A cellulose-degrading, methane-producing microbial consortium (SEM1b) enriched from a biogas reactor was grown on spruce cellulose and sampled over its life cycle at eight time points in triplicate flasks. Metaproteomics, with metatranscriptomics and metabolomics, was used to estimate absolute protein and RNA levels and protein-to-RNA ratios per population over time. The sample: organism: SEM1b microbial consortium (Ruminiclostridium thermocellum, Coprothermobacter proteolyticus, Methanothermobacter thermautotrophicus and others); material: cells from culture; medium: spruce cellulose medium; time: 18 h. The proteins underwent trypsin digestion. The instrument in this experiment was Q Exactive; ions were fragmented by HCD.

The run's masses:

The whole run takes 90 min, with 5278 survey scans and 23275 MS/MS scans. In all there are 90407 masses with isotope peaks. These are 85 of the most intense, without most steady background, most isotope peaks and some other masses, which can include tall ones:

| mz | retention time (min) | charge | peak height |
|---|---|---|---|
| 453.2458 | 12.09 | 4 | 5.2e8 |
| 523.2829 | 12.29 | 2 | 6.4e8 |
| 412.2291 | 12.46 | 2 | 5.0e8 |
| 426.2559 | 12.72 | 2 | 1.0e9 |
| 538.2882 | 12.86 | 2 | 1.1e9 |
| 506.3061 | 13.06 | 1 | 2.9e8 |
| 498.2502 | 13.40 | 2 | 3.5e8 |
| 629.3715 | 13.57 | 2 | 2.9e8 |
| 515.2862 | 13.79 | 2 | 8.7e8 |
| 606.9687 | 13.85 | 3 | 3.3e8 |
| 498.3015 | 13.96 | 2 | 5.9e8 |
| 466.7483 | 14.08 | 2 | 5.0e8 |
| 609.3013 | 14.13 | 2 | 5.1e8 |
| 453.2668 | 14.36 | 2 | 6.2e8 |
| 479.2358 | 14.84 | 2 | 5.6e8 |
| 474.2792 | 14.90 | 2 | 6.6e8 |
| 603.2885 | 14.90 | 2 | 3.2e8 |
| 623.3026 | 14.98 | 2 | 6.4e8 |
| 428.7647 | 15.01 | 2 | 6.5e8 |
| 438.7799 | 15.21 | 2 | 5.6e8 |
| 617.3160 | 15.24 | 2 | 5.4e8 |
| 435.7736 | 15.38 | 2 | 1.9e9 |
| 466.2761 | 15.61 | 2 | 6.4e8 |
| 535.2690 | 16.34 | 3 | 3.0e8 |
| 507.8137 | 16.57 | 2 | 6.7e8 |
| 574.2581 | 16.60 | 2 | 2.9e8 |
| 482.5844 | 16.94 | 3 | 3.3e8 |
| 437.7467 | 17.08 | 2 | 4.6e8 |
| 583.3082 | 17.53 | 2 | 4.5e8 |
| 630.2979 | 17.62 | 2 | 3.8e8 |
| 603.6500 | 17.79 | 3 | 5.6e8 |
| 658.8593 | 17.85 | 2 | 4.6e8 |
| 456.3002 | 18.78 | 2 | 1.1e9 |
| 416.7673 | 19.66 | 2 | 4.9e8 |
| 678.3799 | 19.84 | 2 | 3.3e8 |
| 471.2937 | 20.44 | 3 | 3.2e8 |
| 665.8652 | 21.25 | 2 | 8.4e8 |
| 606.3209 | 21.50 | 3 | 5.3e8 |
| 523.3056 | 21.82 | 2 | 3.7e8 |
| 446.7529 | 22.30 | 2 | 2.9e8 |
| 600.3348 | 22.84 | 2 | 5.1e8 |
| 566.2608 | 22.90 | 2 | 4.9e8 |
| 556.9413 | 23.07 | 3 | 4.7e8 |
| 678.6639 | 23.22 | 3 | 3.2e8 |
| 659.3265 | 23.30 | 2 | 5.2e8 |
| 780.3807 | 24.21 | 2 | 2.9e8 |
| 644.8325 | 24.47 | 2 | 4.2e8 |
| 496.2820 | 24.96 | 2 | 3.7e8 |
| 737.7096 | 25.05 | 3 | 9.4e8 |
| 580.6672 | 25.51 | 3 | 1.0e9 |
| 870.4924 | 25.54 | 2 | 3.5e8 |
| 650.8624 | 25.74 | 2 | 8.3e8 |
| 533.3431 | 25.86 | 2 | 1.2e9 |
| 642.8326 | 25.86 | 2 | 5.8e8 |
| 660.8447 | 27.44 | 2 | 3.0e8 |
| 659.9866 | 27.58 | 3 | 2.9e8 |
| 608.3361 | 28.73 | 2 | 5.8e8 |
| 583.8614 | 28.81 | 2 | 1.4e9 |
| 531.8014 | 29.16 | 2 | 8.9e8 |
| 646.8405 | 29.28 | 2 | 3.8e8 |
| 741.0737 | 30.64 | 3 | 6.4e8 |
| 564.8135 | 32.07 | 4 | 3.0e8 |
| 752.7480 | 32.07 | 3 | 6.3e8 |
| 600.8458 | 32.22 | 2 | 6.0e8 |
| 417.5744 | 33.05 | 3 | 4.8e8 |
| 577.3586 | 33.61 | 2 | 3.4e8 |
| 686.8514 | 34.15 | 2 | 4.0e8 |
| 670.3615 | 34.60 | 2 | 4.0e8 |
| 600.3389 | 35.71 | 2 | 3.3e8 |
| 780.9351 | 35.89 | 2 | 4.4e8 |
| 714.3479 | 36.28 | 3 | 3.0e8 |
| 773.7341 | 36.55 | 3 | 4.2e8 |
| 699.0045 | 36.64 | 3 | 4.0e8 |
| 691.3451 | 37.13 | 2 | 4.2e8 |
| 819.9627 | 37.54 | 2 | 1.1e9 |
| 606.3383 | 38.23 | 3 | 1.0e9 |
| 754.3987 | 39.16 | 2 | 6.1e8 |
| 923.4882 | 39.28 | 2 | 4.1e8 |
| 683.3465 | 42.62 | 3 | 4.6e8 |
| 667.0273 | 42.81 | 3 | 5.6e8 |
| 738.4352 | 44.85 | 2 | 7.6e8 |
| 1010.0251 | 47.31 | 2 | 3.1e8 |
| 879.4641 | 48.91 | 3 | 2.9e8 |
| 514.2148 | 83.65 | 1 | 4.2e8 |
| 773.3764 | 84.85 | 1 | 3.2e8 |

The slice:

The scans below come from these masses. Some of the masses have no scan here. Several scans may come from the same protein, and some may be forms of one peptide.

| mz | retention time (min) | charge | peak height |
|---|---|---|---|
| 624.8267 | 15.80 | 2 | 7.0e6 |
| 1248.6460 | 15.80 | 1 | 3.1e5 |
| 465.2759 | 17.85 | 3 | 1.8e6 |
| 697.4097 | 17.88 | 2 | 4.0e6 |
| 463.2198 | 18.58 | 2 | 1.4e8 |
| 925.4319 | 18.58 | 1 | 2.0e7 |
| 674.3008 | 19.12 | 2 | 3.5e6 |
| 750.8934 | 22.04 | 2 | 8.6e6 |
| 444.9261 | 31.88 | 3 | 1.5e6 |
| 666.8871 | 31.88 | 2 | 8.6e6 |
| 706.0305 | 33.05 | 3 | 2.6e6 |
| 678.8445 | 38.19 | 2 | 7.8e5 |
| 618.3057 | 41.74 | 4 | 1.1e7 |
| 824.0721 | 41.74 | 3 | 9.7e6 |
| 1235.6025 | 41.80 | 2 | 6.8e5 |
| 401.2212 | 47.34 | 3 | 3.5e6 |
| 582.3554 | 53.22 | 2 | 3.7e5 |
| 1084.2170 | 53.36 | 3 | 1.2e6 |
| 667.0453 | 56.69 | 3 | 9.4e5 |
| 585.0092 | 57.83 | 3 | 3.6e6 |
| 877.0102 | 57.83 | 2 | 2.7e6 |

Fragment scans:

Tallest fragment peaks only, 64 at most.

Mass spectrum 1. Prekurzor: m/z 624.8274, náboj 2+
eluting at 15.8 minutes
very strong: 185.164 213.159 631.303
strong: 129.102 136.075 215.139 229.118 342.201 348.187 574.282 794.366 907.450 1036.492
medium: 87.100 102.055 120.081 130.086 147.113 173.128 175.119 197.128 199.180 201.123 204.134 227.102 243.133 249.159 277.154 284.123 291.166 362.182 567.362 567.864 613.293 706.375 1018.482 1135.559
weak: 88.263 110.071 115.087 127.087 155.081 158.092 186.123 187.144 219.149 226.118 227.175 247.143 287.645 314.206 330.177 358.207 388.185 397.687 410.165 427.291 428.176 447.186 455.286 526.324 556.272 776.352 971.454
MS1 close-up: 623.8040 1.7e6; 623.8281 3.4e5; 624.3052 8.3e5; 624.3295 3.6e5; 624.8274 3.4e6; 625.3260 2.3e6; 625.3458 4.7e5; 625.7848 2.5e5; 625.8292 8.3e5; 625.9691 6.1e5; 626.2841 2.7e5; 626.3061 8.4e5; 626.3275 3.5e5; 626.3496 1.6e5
Peptide candidates: {"IVEIYGPEGSGK": "99%"}
From: Protein RecA (recA, B5Y8R3, Coprothermobacter proteolyticus)
Matched peaks:
- 102.055: Imm-E
- 127.087: int. GP-CO
- 129.102: y1-H2O
- 130.086: y1-NH3
- 136.075: Imm-Y
- 147.113: y1
- 155.081: int. GP
- 185.164: a2
- 186.123: y2-H2O
- 201.123: int. VE-CO
- 204.134: y2
- 213.159: b2
- 215.139: int. EI-CO
- 227.102: int. PE
- 229.118: int. VE
- 243.133: int. EI
- 249.159: int. IY-CO
- 277.154: int. IY
- 284.123: int. GPE
- 287.645: y6^2
- 291.166: y3
- 314.206: a3
- 330.177: y4-H2O
- 342.201: b3
- 348.187: y4
- 397.687: y8^2
- 427.291: a4
- 428.176: int. PEGSG
- 447.186: int. YGPE
- 455.286: b4
- 556.272: y6-H2O
- 574.282: y6
- 613.293: y7-H2O
- 631.303: y7
- 776.352: y8-H2O
- 794.366: y8
- 907.450: y9
- 1018.482: y10-H2O
- 1036.492: y10
- 1135.559: y11

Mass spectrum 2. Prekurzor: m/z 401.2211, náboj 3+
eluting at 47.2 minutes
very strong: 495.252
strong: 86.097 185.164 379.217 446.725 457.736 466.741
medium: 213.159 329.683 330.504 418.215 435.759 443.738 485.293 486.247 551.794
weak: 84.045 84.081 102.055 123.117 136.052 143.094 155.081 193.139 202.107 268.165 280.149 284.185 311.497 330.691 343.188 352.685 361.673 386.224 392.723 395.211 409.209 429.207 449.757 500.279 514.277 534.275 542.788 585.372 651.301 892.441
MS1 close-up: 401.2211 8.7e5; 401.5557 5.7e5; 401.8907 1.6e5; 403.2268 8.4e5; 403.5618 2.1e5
Peptide candidates: {"VLPGIAPLVVEG + a calcium ion in place of two protons (+37.947 Da) (site open)": "40%"}
From: Phosphoglycerate kinase (pgk, B5Y8I0, Coprothermobacter proteolyticus), if the peptide is right
Matched peaks:
- 86.097: Imm-L/I
- 185.164: a2
- 213.159: b2
- 268.165: int. LPG
- 330.504: y10^3
- 395.211: p-H2O^3
- 651.301: y6
- 892.441: y9

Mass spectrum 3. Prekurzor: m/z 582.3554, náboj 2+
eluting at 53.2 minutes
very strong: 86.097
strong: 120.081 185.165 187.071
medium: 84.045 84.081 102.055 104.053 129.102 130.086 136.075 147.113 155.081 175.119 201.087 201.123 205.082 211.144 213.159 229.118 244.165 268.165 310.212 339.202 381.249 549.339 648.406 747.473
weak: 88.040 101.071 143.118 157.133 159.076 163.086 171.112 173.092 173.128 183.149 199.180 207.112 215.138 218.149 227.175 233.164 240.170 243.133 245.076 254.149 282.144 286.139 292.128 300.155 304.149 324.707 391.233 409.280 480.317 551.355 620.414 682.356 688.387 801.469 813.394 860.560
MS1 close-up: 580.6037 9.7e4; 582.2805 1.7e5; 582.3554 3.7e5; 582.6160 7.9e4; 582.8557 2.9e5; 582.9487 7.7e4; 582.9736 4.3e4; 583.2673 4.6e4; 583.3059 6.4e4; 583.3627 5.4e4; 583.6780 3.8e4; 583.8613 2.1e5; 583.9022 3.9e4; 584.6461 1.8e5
Peptide candidates: {"VLPGIAPLVVEG": "99%"}
From: Phosphoglycerate kinase (pgk, B5Y8I0, Coprothermobacter proteolyticus)
Matched peaks:
- 84.045: Imm-E-H2O
- 86.097: Imm-L/I
- 102.055: Imm-E
- 185.165: a2
- 187.071: y2-H2O
- 205.082: y2
- 213.159: b2
- 268.165: int. LPG
- 286.139: y3-H2O
- 304.149: y3
- 310.212: b3
- 339.202: int. PGIA
- 381.249: int. LPGI
- 409.280: int. PLVV
- 480.317: b5
- 549.339: int. PGIAPL
- 551.355: b6
- 620.414: a7
- 648.406: b7
- 860.560: b9

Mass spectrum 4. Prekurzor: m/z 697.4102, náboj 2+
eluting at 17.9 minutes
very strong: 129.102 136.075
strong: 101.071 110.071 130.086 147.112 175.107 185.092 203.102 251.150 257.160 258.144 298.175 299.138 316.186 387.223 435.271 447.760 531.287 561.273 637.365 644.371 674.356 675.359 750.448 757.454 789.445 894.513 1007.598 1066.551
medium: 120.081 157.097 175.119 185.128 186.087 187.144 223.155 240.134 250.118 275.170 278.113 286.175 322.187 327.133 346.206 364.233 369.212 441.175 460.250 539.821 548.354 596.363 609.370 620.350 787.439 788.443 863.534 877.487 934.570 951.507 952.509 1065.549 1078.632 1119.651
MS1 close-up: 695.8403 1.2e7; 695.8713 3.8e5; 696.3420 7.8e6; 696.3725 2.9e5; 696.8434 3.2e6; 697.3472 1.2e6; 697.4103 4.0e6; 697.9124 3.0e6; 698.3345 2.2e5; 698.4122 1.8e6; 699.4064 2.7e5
Peptide candidates: {"TTLALHIIANAQK": "99%"}
From: Protein RecA (recA, B5Y8R3, Coprothermobacter proteolyticus)
Matched peaks:
- 101.071: Imm-Q
- 110.071: Imm-H
- 129.102: y1-H2O
- 130.086: y1-NH3
- 147.112: y1
- 175.107: a2
- 185.092: b2-H2O
- 185.128: int. LA
- 186.087: int. AN
- 203.102: b2
- 223.155: int. LH-CO
- 251.150: int. LH
- 257.160: y2-H2O
- 258.144: y2-NH3
- 275.170: y2
- 286.175: int. TLA
- 298.175: b3-H2O
- 316.186: b3
- 322.187: int. ALH
- 346.206: y3
- 364.233: int. LHI
- 369.212: b4-H2O
- 387.223: b4
- 435.271: int. LALH
- 447.760: y8^2
- 460.250: y4
- 531.287: y5
- 539.821: y10^2
- 596.363: y11^2
- 609.370: a6
- 637.365: b6
- 644.371: y6
- 750.448: b7
- 757.454: y7
- 863.534: b8
- 877.487: y8-NH3
- 894.513: y8
- 934.570: b9
- 1007.598: y9
- 1078.632: y10
- 1119.651: b11

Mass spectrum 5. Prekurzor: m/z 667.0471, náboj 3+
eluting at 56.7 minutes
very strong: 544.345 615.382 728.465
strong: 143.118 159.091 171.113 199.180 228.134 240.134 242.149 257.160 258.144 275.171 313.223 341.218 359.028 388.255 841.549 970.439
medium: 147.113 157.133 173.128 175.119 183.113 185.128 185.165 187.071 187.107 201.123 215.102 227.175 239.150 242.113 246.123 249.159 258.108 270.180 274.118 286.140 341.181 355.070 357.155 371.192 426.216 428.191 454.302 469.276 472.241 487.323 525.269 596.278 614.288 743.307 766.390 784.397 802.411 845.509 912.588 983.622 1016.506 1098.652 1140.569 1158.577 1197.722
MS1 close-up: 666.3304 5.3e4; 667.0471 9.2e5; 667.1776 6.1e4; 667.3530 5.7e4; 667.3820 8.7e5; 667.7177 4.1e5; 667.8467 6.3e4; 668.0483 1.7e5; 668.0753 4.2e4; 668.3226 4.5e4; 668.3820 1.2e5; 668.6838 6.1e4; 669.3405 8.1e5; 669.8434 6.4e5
Peptide candidates: {"GISWTASVVDAALIAGVIQK": "99%"}
From: Protein RecA (recA, B5Y8R3, Coprothermobacter proteolyticus)
Matched peaks:
- 143.118: a2
- 147.113: y1
- 157.133: int. AL-CO
- 159.091: Imm-W
- 171.113: b2
- 173.128: int. IS-CO
- 183.113: int. IS-H2O
- 185.128: int. AL
- 187.071: int. DA
- 187.107: int. SV
- 199.180: int. LI-CO
- 201.123: int. IS
- 215.102: int. VD
- 227.175: int. LI
- 228.134: int. AGV
- 240.134: b3-H2O
- 242.149: int. IQ
- 246.123: int. SW-CO
- 257.160: y2-H2O
- 258.108: int. DAA
- 258.144: b3
- 270.180: int. GVI
- 274.118: int. SW
- 275.171: y2
- 286.140: int. VDA
- 341.218: int. VIQ
- 371.192: int. DAAL
- 388.255: y3
- 426.216: b4-H2O
- 487.323: y4
- 544.345: y5
- 615.382: y6
- 728.465: y7
- 784.397: b8-H2O
- 802.411: b8
- 841.549: y8
- 912.588: y9
- 983.622: y10
- 1016.506: b10
- 1098.652: y11
- 1140.569: b12-H2O
- 1158.577: b12
- 1197.722: y12

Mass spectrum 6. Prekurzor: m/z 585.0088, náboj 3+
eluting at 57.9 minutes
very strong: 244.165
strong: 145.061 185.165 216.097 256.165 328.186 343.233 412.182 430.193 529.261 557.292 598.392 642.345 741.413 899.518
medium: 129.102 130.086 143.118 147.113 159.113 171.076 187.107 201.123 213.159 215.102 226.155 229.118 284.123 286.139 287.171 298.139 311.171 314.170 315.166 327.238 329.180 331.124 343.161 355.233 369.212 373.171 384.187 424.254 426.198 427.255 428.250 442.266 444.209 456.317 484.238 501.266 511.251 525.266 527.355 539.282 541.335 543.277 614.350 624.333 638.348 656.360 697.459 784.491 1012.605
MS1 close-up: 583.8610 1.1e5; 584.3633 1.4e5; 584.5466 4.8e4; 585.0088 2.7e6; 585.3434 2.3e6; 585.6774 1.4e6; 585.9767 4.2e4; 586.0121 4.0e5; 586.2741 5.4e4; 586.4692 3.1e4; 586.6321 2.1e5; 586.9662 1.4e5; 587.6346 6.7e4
Peptide candidates: {"SGAVDVIVIDSVAALVPK": "99%"}
From: Protein RecA (recA, B5Y8R3, Coprothermobacter proteolyticus)
Matched peaks:
- 129.102: y1-H2O
- 130.086: y1-NH3
- 145.061: b2
- 147.113: y1
- 159.113: int. SV-CO
- 185.165: int. VI-CO
- 187.107: int. SV
- 201.123: int. ID-CO
- 213.159: int. VI
- 215.102: int. VD
- 216.097: b3
- 226.155: y2-H2O
- 229.118: int. ID
- 244.165: y2
- 256.165: int. AAL
- 286.139: int. AVD
- 287.171: a4
- 314.170: int. VDV
- 315.166: b4
- 328.186: int. DVI
- 329.180: int. SVAA
- 343.161: int. GAVD
- 343.233: y3
- 355.233: int. VAAL
- 373.171: int. DSVA
- 412.182: b5-H2O
- 427.255: int. VDVI
- 430.193: b5
- 456.317: y4
- 501.266: a6
- 511.251: b6-H2O
- 527.355: y5
- 529.261: b6
- 598.392: y6
- 614.350: a7
- 624.333: b7-H2O
- 642.345: b7
- 697.459: y7
- 741.413: b8
- 784.491: y8
- 899.518: y9
- 1012.605: y10

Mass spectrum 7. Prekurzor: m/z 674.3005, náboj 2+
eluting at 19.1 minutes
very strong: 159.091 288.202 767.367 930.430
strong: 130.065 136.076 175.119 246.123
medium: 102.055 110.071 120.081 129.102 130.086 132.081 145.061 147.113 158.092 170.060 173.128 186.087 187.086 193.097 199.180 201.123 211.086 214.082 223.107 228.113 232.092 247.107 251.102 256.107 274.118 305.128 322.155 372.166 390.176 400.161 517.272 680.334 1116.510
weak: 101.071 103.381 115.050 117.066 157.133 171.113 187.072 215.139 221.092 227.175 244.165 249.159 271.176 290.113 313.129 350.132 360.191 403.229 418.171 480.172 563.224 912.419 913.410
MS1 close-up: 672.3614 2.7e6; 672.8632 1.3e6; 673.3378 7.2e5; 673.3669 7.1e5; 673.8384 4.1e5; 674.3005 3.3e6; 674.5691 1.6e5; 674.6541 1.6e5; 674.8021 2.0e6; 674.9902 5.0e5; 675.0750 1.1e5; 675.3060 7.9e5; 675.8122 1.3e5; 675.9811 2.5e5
Peptide candidates: {"SGSWYSYNDIR": "99%"}
From: Protein RecA (recA, B5Y8R3, Coprothermobacter proteolyticus)
Matched peaks:
- 117.066: a2
- 136.076: Imm-Y
- 145.061: b2
- 158.092: y1-NH3
- 159.091: Imm-W
- 175.119: y1
- 214.082: b3-H2O
- 223.107: int. YS-CO
- 232.092: b3
- 246.123: int. SW-CO
- 251.102: int. YS
- 256.107: int. SW-H2O
- 271.176: y2-NH3
- 274.118: int. SW
- 288.202: y2
- 390.176: a4
- 400.161: b4-H2O
- 403.229: y3
- 418.171: b4
- 480.172: int. SYND
- 517.272: y4
- 563.224: b5-H2O
- 680.334: y5
- 767.367: y6
- 912.419: y7-H2O
- 913.410: y7-NH3
- 930.430: y7
- 1116.510: y8

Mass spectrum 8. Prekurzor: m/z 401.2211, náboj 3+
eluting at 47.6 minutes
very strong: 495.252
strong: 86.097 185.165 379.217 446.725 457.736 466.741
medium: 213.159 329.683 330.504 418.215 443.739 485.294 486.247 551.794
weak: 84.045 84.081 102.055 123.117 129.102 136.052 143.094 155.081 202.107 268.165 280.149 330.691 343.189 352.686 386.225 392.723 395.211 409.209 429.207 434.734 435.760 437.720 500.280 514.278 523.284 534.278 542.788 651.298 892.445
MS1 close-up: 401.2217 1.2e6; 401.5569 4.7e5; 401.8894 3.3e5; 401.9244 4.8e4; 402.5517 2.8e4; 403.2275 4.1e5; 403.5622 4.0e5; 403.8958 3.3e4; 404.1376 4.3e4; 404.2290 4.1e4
Peptide candidates: {"VLPGIAPLVVEG and a calcium ion in place of two protons (+37.947 Da), position not fixed by the fragments": "40%"}
From: Phosphoglycerate kinase (pgk, B5Y8I0, Coprothermobacter proteolyticus), if the peptide is right
Matched peaks:
- 86.097: Imm-L/I
- 185.165: a2
- 213.159: b2
- 268.165: int. LPG
- 330.504: y10^3
- 395.211: p-H2O^3
- 651.298: y6
- 892.445: y9

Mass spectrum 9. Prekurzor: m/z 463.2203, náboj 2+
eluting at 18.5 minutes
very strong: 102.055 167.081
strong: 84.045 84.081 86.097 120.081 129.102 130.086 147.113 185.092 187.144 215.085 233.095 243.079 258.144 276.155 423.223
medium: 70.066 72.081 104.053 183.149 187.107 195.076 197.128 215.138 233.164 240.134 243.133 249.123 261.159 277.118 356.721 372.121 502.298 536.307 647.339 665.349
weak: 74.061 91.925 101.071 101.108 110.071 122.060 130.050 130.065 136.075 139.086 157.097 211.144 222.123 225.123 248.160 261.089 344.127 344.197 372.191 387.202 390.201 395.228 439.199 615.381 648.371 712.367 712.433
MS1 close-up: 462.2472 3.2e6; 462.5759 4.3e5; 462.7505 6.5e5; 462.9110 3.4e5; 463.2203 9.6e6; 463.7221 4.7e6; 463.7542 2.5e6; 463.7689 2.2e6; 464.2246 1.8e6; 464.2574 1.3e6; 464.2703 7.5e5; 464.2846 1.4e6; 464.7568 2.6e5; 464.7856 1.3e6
Peptide candidates: {"EMELFEK": "99%"}
From: Phosphoglycerate kinase (pgk, B5Y8I0, Coprothermobacter proteolyticus)
Matched peaks:
- 84.045: Imm-E-H2O
- 84.081: Imm-K-NH3
- 86.097: Imm-L/I
- 101.108: Imm-K
- 102.055: a1
- 104.053: Imm-M
- 120.081: Imm-F
- 129.102: y1-H2O
- 130.086: y1-NH3
- 147.113: y1
- 215.138: int. EL-CO
- 225.123: int. EL-H2O
- 233.095: a2
- 233.164: int. LF-CO
- 243.079: b2-H2O
- 243.133: int. EL
- 249.123: int. FE-CO
- 258.144: y2-H2O
- 261.089: b2
- 261.159: int. LF
- 276.155: y2
- 277.118: int. FE
- 372.121: b3-H2O
- 372.191: int. ELF-H2O
- 390.201: int. ELF
- 423.223: y3
- 536.307: y4
- 647.339: y5-H2O
- 665.349: y5

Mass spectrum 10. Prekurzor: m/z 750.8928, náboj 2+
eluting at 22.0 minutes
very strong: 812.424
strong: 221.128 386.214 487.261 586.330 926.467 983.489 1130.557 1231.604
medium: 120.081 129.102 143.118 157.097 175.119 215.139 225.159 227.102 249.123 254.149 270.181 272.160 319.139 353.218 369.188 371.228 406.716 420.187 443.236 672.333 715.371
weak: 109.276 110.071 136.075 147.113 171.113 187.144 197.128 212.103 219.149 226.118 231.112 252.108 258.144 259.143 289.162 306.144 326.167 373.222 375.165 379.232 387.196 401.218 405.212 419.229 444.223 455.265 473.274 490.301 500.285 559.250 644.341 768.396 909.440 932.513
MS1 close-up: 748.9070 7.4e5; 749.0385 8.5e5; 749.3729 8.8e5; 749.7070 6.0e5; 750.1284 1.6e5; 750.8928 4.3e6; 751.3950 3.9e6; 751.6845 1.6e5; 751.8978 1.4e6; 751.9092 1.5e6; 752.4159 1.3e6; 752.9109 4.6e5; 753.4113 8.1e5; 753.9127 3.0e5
Peptide candidates: {"VGITFGNPEVTPGGR": "99%"}
From: Protein RecA (recA, B5Y8R3, Coprothermobacter proteolyticus)
Matched peaks:
- 120.081: Imm-F
- 129.102: a2
- 143.118: int. GI-CO
- 157.097: b2
- 171.113: int. GI
- 175.119: y1
- 187.144: int. IT-CO
- 197.128: int. IT-H2O
- 212.103: int. NP
- 215.139: int. IT
- 221.128: int. TF-CO
- 227.102: int. PE
- 231.112: int. TF-H2O
- 249.123: int. TF
- 254.149: int. GIT-H2O
- 270.181: b3
- 272.160: int. GIT
- 289.162: y3
- 306.144: int. TFG
- 319.139: int. FGN
- 353.218: b4-H2O
- 369.188: y4-NH3
- 371.228: b4
- 386.214: y4
- 406.716: y8^2
- 419.229: int. GITF
- 420.187: int. TFGN
- 487.261: y5
- 500.285: b5-H2O
- 586.330: y6
- 672.333: b7-NH3
- 715.371: y7
- 768.396: b8-H2O
- 812.424: y8
- 909.440: y9-NH3
- 926.467: y9
- 983.489: y10
- 1130.557: y11
- 1231.604: y12

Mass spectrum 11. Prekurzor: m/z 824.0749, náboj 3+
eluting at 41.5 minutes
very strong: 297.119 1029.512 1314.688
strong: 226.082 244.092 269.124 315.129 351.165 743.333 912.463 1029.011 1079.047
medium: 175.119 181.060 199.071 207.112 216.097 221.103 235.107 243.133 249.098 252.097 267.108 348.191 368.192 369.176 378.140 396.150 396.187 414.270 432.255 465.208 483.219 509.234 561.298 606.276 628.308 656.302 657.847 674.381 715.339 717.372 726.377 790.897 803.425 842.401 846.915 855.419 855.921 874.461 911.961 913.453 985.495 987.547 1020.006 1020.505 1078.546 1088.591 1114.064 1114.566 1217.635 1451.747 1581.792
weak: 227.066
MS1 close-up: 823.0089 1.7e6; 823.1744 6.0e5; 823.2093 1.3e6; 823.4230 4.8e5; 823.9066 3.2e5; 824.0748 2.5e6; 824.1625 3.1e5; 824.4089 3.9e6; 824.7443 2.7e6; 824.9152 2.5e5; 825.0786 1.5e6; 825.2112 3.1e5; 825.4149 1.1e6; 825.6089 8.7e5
Peptide candidates: {"ENAVSFLEEHPETLAEIESAVR": "99%"}
From: Protein RecA (recA, B5Y8R3, Coprothermobacter proteolyticus)
Matched peaks:
- 175.119: y1
- 207.112: int. SF-CO
- 216.097: a2
- 226.082: b2-H2O
- 227.066: b2-NH3
- 235.107: int. SF
- 243.133: int. LE
- 244.092: b2
- 249.098: int. EH-H2O
- 267.108: int. EH
- 297.119: b3-H2O
- 315.129: b3
- 348.191: int. SFL
- 378.140: int. EEH-H2O
- 396.150: int. EEH
- 396.187: b4-H2O
- 432.255: y4
- 465.208: int. HPET
- 483.219: b5-H2O
- 509.234: int. LEEH
- 561.298: y5
- 657.847: y12^2
- 674.381: y6
- 717.372: y13-H2O^2
- 726.377: y13^2
- 790.897: y14^2
- 803.425: y7
- 855.419: y15^2
- 855.921: y15^2+i
- 874.461: y8
- 911.961: y16^2
- 912.463: y16^2+i
- 985.495: y17^2
- 987.547: y9
- 1020.006: y18-H2O^2
- 1020.505: y18-NH3^2
- 1029.011: y18^2
- 1029.512: y18^2+i
- 1078.546: y19^2
- 1079.047: y19^2+i
- 1088.591: y10
- 1114.064: y20^2
- 1114.566: y20^2+i
- 1217.635: y11
- 1314.688: y12
- 1451.747: y13

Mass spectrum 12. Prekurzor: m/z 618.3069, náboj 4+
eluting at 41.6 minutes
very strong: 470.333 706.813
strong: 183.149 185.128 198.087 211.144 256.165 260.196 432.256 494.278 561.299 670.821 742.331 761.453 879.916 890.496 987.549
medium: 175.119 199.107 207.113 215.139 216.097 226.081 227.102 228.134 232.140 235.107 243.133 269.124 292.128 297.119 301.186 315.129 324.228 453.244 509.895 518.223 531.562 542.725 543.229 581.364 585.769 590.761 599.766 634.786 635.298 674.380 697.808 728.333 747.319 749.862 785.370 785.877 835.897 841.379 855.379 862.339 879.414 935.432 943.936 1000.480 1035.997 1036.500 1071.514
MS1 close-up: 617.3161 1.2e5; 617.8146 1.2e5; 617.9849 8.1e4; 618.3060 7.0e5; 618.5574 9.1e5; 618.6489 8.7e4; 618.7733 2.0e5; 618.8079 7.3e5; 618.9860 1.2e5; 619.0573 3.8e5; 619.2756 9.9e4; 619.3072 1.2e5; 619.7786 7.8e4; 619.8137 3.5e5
The same neutral mass as scan 11, at another charge and at about the same time. The peaks in common include scan 11's b3, y1, y4, y5, y6 and y9.
Peptide candidates: {"ENAVSFLEEHPETLAEIESAVR": "90%"}
From: Protein RecA (recA, B5Y8R3, Coprothermobacter proteolyticus)
Matched peaks:
- 175.119: y1
- 216.097: a2
- 226.081: b2-H2O
- 297.119: b3-H2O
- 315.129: b3
- 432.256: y4
- 494.278: y9^2
- 561.299: y5
- 674.380: y6
- 742.331: b13^2
- 987.549: y9

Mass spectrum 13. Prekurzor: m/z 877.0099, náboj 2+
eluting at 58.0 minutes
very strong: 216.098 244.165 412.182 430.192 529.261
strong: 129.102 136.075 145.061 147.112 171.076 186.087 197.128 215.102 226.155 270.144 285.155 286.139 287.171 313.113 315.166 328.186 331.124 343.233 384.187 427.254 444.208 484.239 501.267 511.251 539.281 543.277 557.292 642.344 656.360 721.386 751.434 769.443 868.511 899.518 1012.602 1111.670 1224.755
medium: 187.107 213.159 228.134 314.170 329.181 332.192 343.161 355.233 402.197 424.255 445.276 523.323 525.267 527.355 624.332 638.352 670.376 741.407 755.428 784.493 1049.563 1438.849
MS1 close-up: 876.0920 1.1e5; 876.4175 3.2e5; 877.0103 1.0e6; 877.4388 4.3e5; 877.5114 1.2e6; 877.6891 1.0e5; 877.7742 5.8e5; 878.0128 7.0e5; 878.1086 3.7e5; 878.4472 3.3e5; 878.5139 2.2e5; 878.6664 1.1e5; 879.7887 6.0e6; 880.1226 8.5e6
The same neutral mass as scan 6, at another charge and at about the same time. The peaks in common include scan 6's b8, y1, y2, y3, y5, y8, y9 and y10.
Peptide candidates: {"SGAVDVIVIDSVAALVPK": "99%"}
From: Protein RecA (recA, B5Y8R3, Coprothermobacter proteolyticus)
Matched peaks:
- 129.102: y1-H2O
- 145.061: b2
- 147.112: y1
- 187.107: int. SV
- 197.128: int. VP
- 213.159: int. VI
- 215.102: int. VD
- 216.098: b3
- 226.155: y2-H2O
- 228.134: int. GAV
- 244.165: y2
- 286.139: int. AVD
- 287.171: a4
- 314.170: int. VDV
- 315.166: b4
- 328.186: int. DVI
- 329.181: int. SVAA
- 343.161: int. GAVD
- 343.233: y3
- 355.233: int. VAAL
- 402.197: a5
- 412.182: b5-H2O
- 427.254: int. VDVI
- 430.192: b5
- 501.267: a6
- 511.251: b6-H2O
- 527.355: y5
- 529.261: b6
- 624.332: b7-H2O
- 642.344: b7
- 741.407: b8
- 784.493: y8
- 899.518: y9
- 1012.602: y10
- 1111.670: y11
- 1224.755: y12
- 1438.849: y14
Likely co-fragmented peptide: GQVYIAEGYASEEAINTLFELGQK (3+, m/z 877.44): b2 186.087, b3 285.155, y3 332.192, y4 445.276, y6 721.386, y9 1049.563

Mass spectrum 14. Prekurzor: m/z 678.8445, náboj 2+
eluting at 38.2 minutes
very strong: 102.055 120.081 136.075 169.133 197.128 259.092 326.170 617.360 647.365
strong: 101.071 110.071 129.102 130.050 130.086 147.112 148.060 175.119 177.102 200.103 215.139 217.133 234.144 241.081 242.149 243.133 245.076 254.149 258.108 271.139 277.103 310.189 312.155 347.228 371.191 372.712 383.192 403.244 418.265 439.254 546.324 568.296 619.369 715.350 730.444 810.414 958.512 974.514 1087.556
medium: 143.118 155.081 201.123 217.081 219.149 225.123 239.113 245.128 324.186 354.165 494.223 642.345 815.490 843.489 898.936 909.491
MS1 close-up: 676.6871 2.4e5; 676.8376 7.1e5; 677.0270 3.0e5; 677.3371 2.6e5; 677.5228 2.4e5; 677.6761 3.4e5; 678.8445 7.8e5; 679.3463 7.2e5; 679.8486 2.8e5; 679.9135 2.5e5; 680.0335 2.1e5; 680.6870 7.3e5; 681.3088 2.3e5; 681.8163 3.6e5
Peptide candidates: {"GTLQELPVEIEE": "90%"}
From: Protein RecA (recA, B5Y8R3, Coprothermobacter proteolyticus)
Matched peaks:
- 101.071: Imm-Q
- 102.055: Imm-E
- 130.050: y1-H2O
- 148.060: y1
- 254.149: b3-H2O
- 259.092: y2-H2O
- 277.103: y2
- 383.192: b4-NH3
- 642.345: b6
- 715.350: y6
- 810.414: y7-H2O

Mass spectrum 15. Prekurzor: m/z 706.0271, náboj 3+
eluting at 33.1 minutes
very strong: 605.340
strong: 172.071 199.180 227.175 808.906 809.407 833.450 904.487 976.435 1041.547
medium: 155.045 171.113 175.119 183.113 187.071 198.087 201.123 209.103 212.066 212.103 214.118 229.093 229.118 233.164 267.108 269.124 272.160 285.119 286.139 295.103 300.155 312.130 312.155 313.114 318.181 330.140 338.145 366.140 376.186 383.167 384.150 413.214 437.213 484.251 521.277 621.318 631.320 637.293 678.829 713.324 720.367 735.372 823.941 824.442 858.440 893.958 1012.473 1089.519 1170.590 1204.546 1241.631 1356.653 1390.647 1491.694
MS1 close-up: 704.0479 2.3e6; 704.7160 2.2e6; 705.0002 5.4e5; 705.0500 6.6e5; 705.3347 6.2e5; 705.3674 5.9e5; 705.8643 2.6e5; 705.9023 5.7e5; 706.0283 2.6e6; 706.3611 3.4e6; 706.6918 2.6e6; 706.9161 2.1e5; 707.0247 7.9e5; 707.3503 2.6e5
Peptide candidates: {"NGGTAVFIDAEHALDPVYAR": "90%"}
From: Protein RecA (recA, B5Y8R3, Coprothermobacter proteolyticus)
Matched peaks:
- 155.045: b2-NH3
- 171.113: int. AV
- 172.071: b2
- 175.119: y1
- 187.071: int. DA
- 201.123: int. ID-CO
- 209.103: int. HA
- 212.066: b3-NH3
- 229.093: b3
- 229.118: int. ID
- 267.108: int. EH
- 272.160: int. TAV
- 300.155: int. IDA
- 312.130: b4-H2O
- 312.155: int. DPV
- 313.114: b4-NH3
- 318.181: int. AVF
- 330.140: b4
- 338.145: int. AEH
- 376.186: int. FID
- 383.167: b5-H2O
- 384.150: b5-NH3
- 437.213: int. HALD
- 521.277: y9^2
- 605.340: y5
- 621.318: y11^2
- 678.829: y12^2
- 720.367: y6
- 735.372: y13^2
- 808.906: y14^2
- 809.407: y14^2+i
- 833.450: y7
- 858.440: y15^2
- 893.958: y16^2
- 904.487: y8
- 1041.547: y9
- 1170.590: y10
- 1241.631: y11
- 1356.653: y12

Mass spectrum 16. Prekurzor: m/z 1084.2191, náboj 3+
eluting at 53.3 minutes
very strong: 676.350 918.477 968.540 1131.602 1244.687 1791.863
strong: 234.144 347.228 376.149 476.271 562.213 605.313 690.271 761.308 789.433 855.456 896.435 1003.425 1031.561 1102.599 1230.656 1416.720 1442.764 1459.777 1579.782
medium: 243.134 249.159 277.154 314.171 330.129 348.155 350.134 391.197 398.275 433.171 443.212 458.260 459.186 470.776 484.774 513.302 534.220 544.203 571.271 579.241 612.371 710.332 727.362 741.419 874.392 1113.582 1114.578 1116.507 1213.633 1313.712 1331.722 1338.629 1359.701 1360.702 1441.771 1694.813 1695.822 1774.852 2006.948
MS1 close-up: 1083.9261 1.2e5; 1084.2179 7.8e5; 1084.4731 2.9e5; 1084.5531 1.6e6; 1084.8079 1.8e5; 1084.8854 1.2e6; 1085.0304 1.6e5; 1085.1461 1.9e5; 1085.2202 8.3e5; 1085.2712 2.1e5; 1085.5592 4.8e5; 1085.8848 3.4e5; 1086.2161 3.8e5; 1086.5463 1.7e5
Peptide candidates: {"KLGVDVENLYISQPDYGEQALEIAEELSK": "99%"}
From: Protein RecA (recA, B5Y8R3, Coprothermobacter proteolyticus)
Matched peaks:
- 234.144: y2
- 243.134: int. LE
- 249.159: int. LY-CO
- 277.154: int. LY
- 314.171: int. VDV
- 330.129: int. AEE
- 347.228: y3
- 350.134: int. YGE
- 376.149: int. PDY
- 391.197: int. NLY
- 398.275: b4
- 433.171: int. PDYG
- 443.212: int. VDVE
- 458.260: y4-H2O
- 476.271: y4
- 484.774: b9^2
- 513.302: b5
- 562.213: int. PDYGE
- 605.313: y5
- 612.371: b6
- 676.350: y6
- 690.271: int. PDYGEQ
- 741.419: b7
- 789.433: y7
- 855.456: b8
- 896.435: y16^2
- 918.477: y8
- 968.540: b9
- 1031.561: y9
- 1102.599: y10
- 1113.582: b10-H2O
- 1114.578: b10-NH3
- 1131.602: b10
- 1213.633: y11-NH3
- 1230.656: y11
- 1244.687: b11
- 1313.712: b12-H2O
- 1331.722: b12
- 1359.701: y12
- 1360.702: y12+i
- 1416.720: y13
- 1441.771: b13-H2O
- 1442.764: b13-H2O+i
- 1459.777: b13
- 1579.782: y14
- 1694.813: y15
- 1695.822: y15+i
- 1791.863: y16
- 2006.948: y18

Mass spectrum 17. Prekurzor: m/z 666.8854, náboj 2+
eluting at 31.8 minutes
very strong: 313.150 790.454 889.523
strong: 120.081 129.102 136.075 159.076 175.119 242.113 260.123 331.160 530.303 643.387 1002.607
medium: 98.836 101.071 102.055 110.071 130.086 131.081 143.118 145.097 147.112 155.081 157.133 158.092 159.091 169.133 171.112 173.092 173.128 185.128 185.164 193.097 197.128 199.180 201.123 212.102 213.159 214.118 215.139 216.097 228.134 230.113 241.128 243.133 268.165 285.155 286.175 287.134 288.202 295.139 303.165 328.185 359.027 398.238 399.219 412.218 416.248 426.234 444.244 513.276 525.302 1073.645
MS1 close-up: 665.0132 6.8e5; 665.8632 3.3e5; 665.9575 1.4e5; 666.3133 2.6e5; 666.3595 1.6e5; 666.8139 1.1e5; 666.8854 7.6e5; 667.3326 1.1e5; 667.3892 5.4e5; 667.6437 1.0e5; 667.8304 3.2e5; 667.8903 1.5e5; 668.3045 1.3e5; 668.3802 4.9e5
Peptide candidates: {"TGTAIVFLNQLR": "99%"}
From: Protein RecA (recA, B5Y8R3, Coprothermobacter proteolyticus)
Matched peaks:
- 101.071: Imm-Q
- 120.081: Imm-F
- 131.081: a2
- 145.097: int. TA-CO
- 155.081: int. TA-H2O
- 157.133: int. AI-CO
- 158.092: y1-NH3
- 159.076: b2
- 173.092: int. TA
- 175.119: y1
- 185.128: int. AI
- 185.164: int. IV-CO
- 212.102: int. GTA-H2O
- 213.159: int. IV
- 228.134: int. LN
- 230.113: int. GTA
- 242.113: b3-H2O
- 260.123: b3
- 268.165: int. TAI-H2O
- 286.175: int. TAI
- 288.202: y2
- 303.165: a4
- 313.150: b4-H2O
- 331.160: b4
- 416.248: a5
- 426.234: b5-H2O
- 444.244: b5
- 513.276: y4-NH3
- 525.302: b6-H2O
- 530.303: y4
- 643.387: y5
- 790.454: y6
- 889.523: y7
- 1002.607: y8
- 1073.645: y9

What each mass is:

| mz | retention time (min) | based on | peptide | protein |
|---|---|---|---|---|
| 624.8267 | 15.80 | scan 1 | IVEIYGPEGSGK | recA |
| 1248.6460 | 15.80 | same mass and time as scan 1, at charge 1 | IVEIYGPEGSGK | recA |
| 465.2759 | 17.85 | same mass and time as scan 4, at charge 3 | TTLALHIIANAQK | recA |
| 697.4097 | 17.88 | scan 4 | TTLALHIIANAQK | recA |
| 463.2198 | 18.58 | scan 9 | EMELFEK | pgk |
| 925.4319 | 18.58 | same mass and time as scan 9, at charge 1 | EMELFEK | pgk |
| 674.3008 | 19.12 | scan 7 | SGSWYSYNDIR | recA |
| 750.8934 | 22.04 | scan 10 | VGITFGNPEVTPGGR | recA |
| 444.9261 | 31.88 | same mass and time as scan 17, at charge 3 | TGTAIVFLNQLR | recA |
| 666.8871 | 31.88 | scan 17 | TGTAIVFLNQLR | recA |
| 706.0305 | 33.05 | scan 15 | NGGTAVFIDAEHALDPVYAR | recA |
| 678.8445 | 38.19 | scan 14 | GTLQELPVEIEE | recA |
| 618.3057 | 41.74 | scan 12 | ENAVSFLEEHPETLAEIESAVR | recA |
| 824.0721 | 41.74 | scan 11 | ENAVSFLEEHPETLAEIESAVR | recA |
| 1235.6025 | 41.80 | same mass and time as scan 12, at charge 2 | ENAVSFLEEHPETLAEIESAVR | recA |
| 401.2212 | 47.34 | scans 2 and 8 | VLPGIAPLVVEG plus a calcium ion in place of two protons (+37.947 Da), site not determined (only a guess) | pgk, if the peptide is right |
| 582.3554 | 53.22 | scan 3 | VLPGIAPLVVEG | pgk |
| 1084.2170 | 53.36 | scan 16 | KLGVDVENLYISQPDYGEQALEIAEELSK | recA |
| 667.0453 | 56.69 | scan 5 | GISWTASVVDAALIAGVIQK | recA |
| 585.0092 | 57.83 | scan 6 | SGAVDVIVIDSVAALVPK | recA |
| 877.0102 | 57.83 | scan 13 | SGAVDVIVIDSVAALVPK | recA |

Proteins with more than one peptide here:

- Scans 1, 4, 5, 6, 7, 10, 11, 12, 13, 14, 15, 16 and 17: 11 peptides of Protein RecA (recA, B5Y8R3, Coprothermobacter proteolyticus). These scans cover residues 68-159, 192-203, 206-220, 275-305 and 311-344 of its 344 residues.
- Scans 3 and 9: 2 peptides of Phosphoglycerate kinase (pgk, B5Y8I0, Coprothermobacter proteolyticus). These scans cover residues 357-363 and 382-393 of its 393 residues. Scans 2 and 8 may belong here too.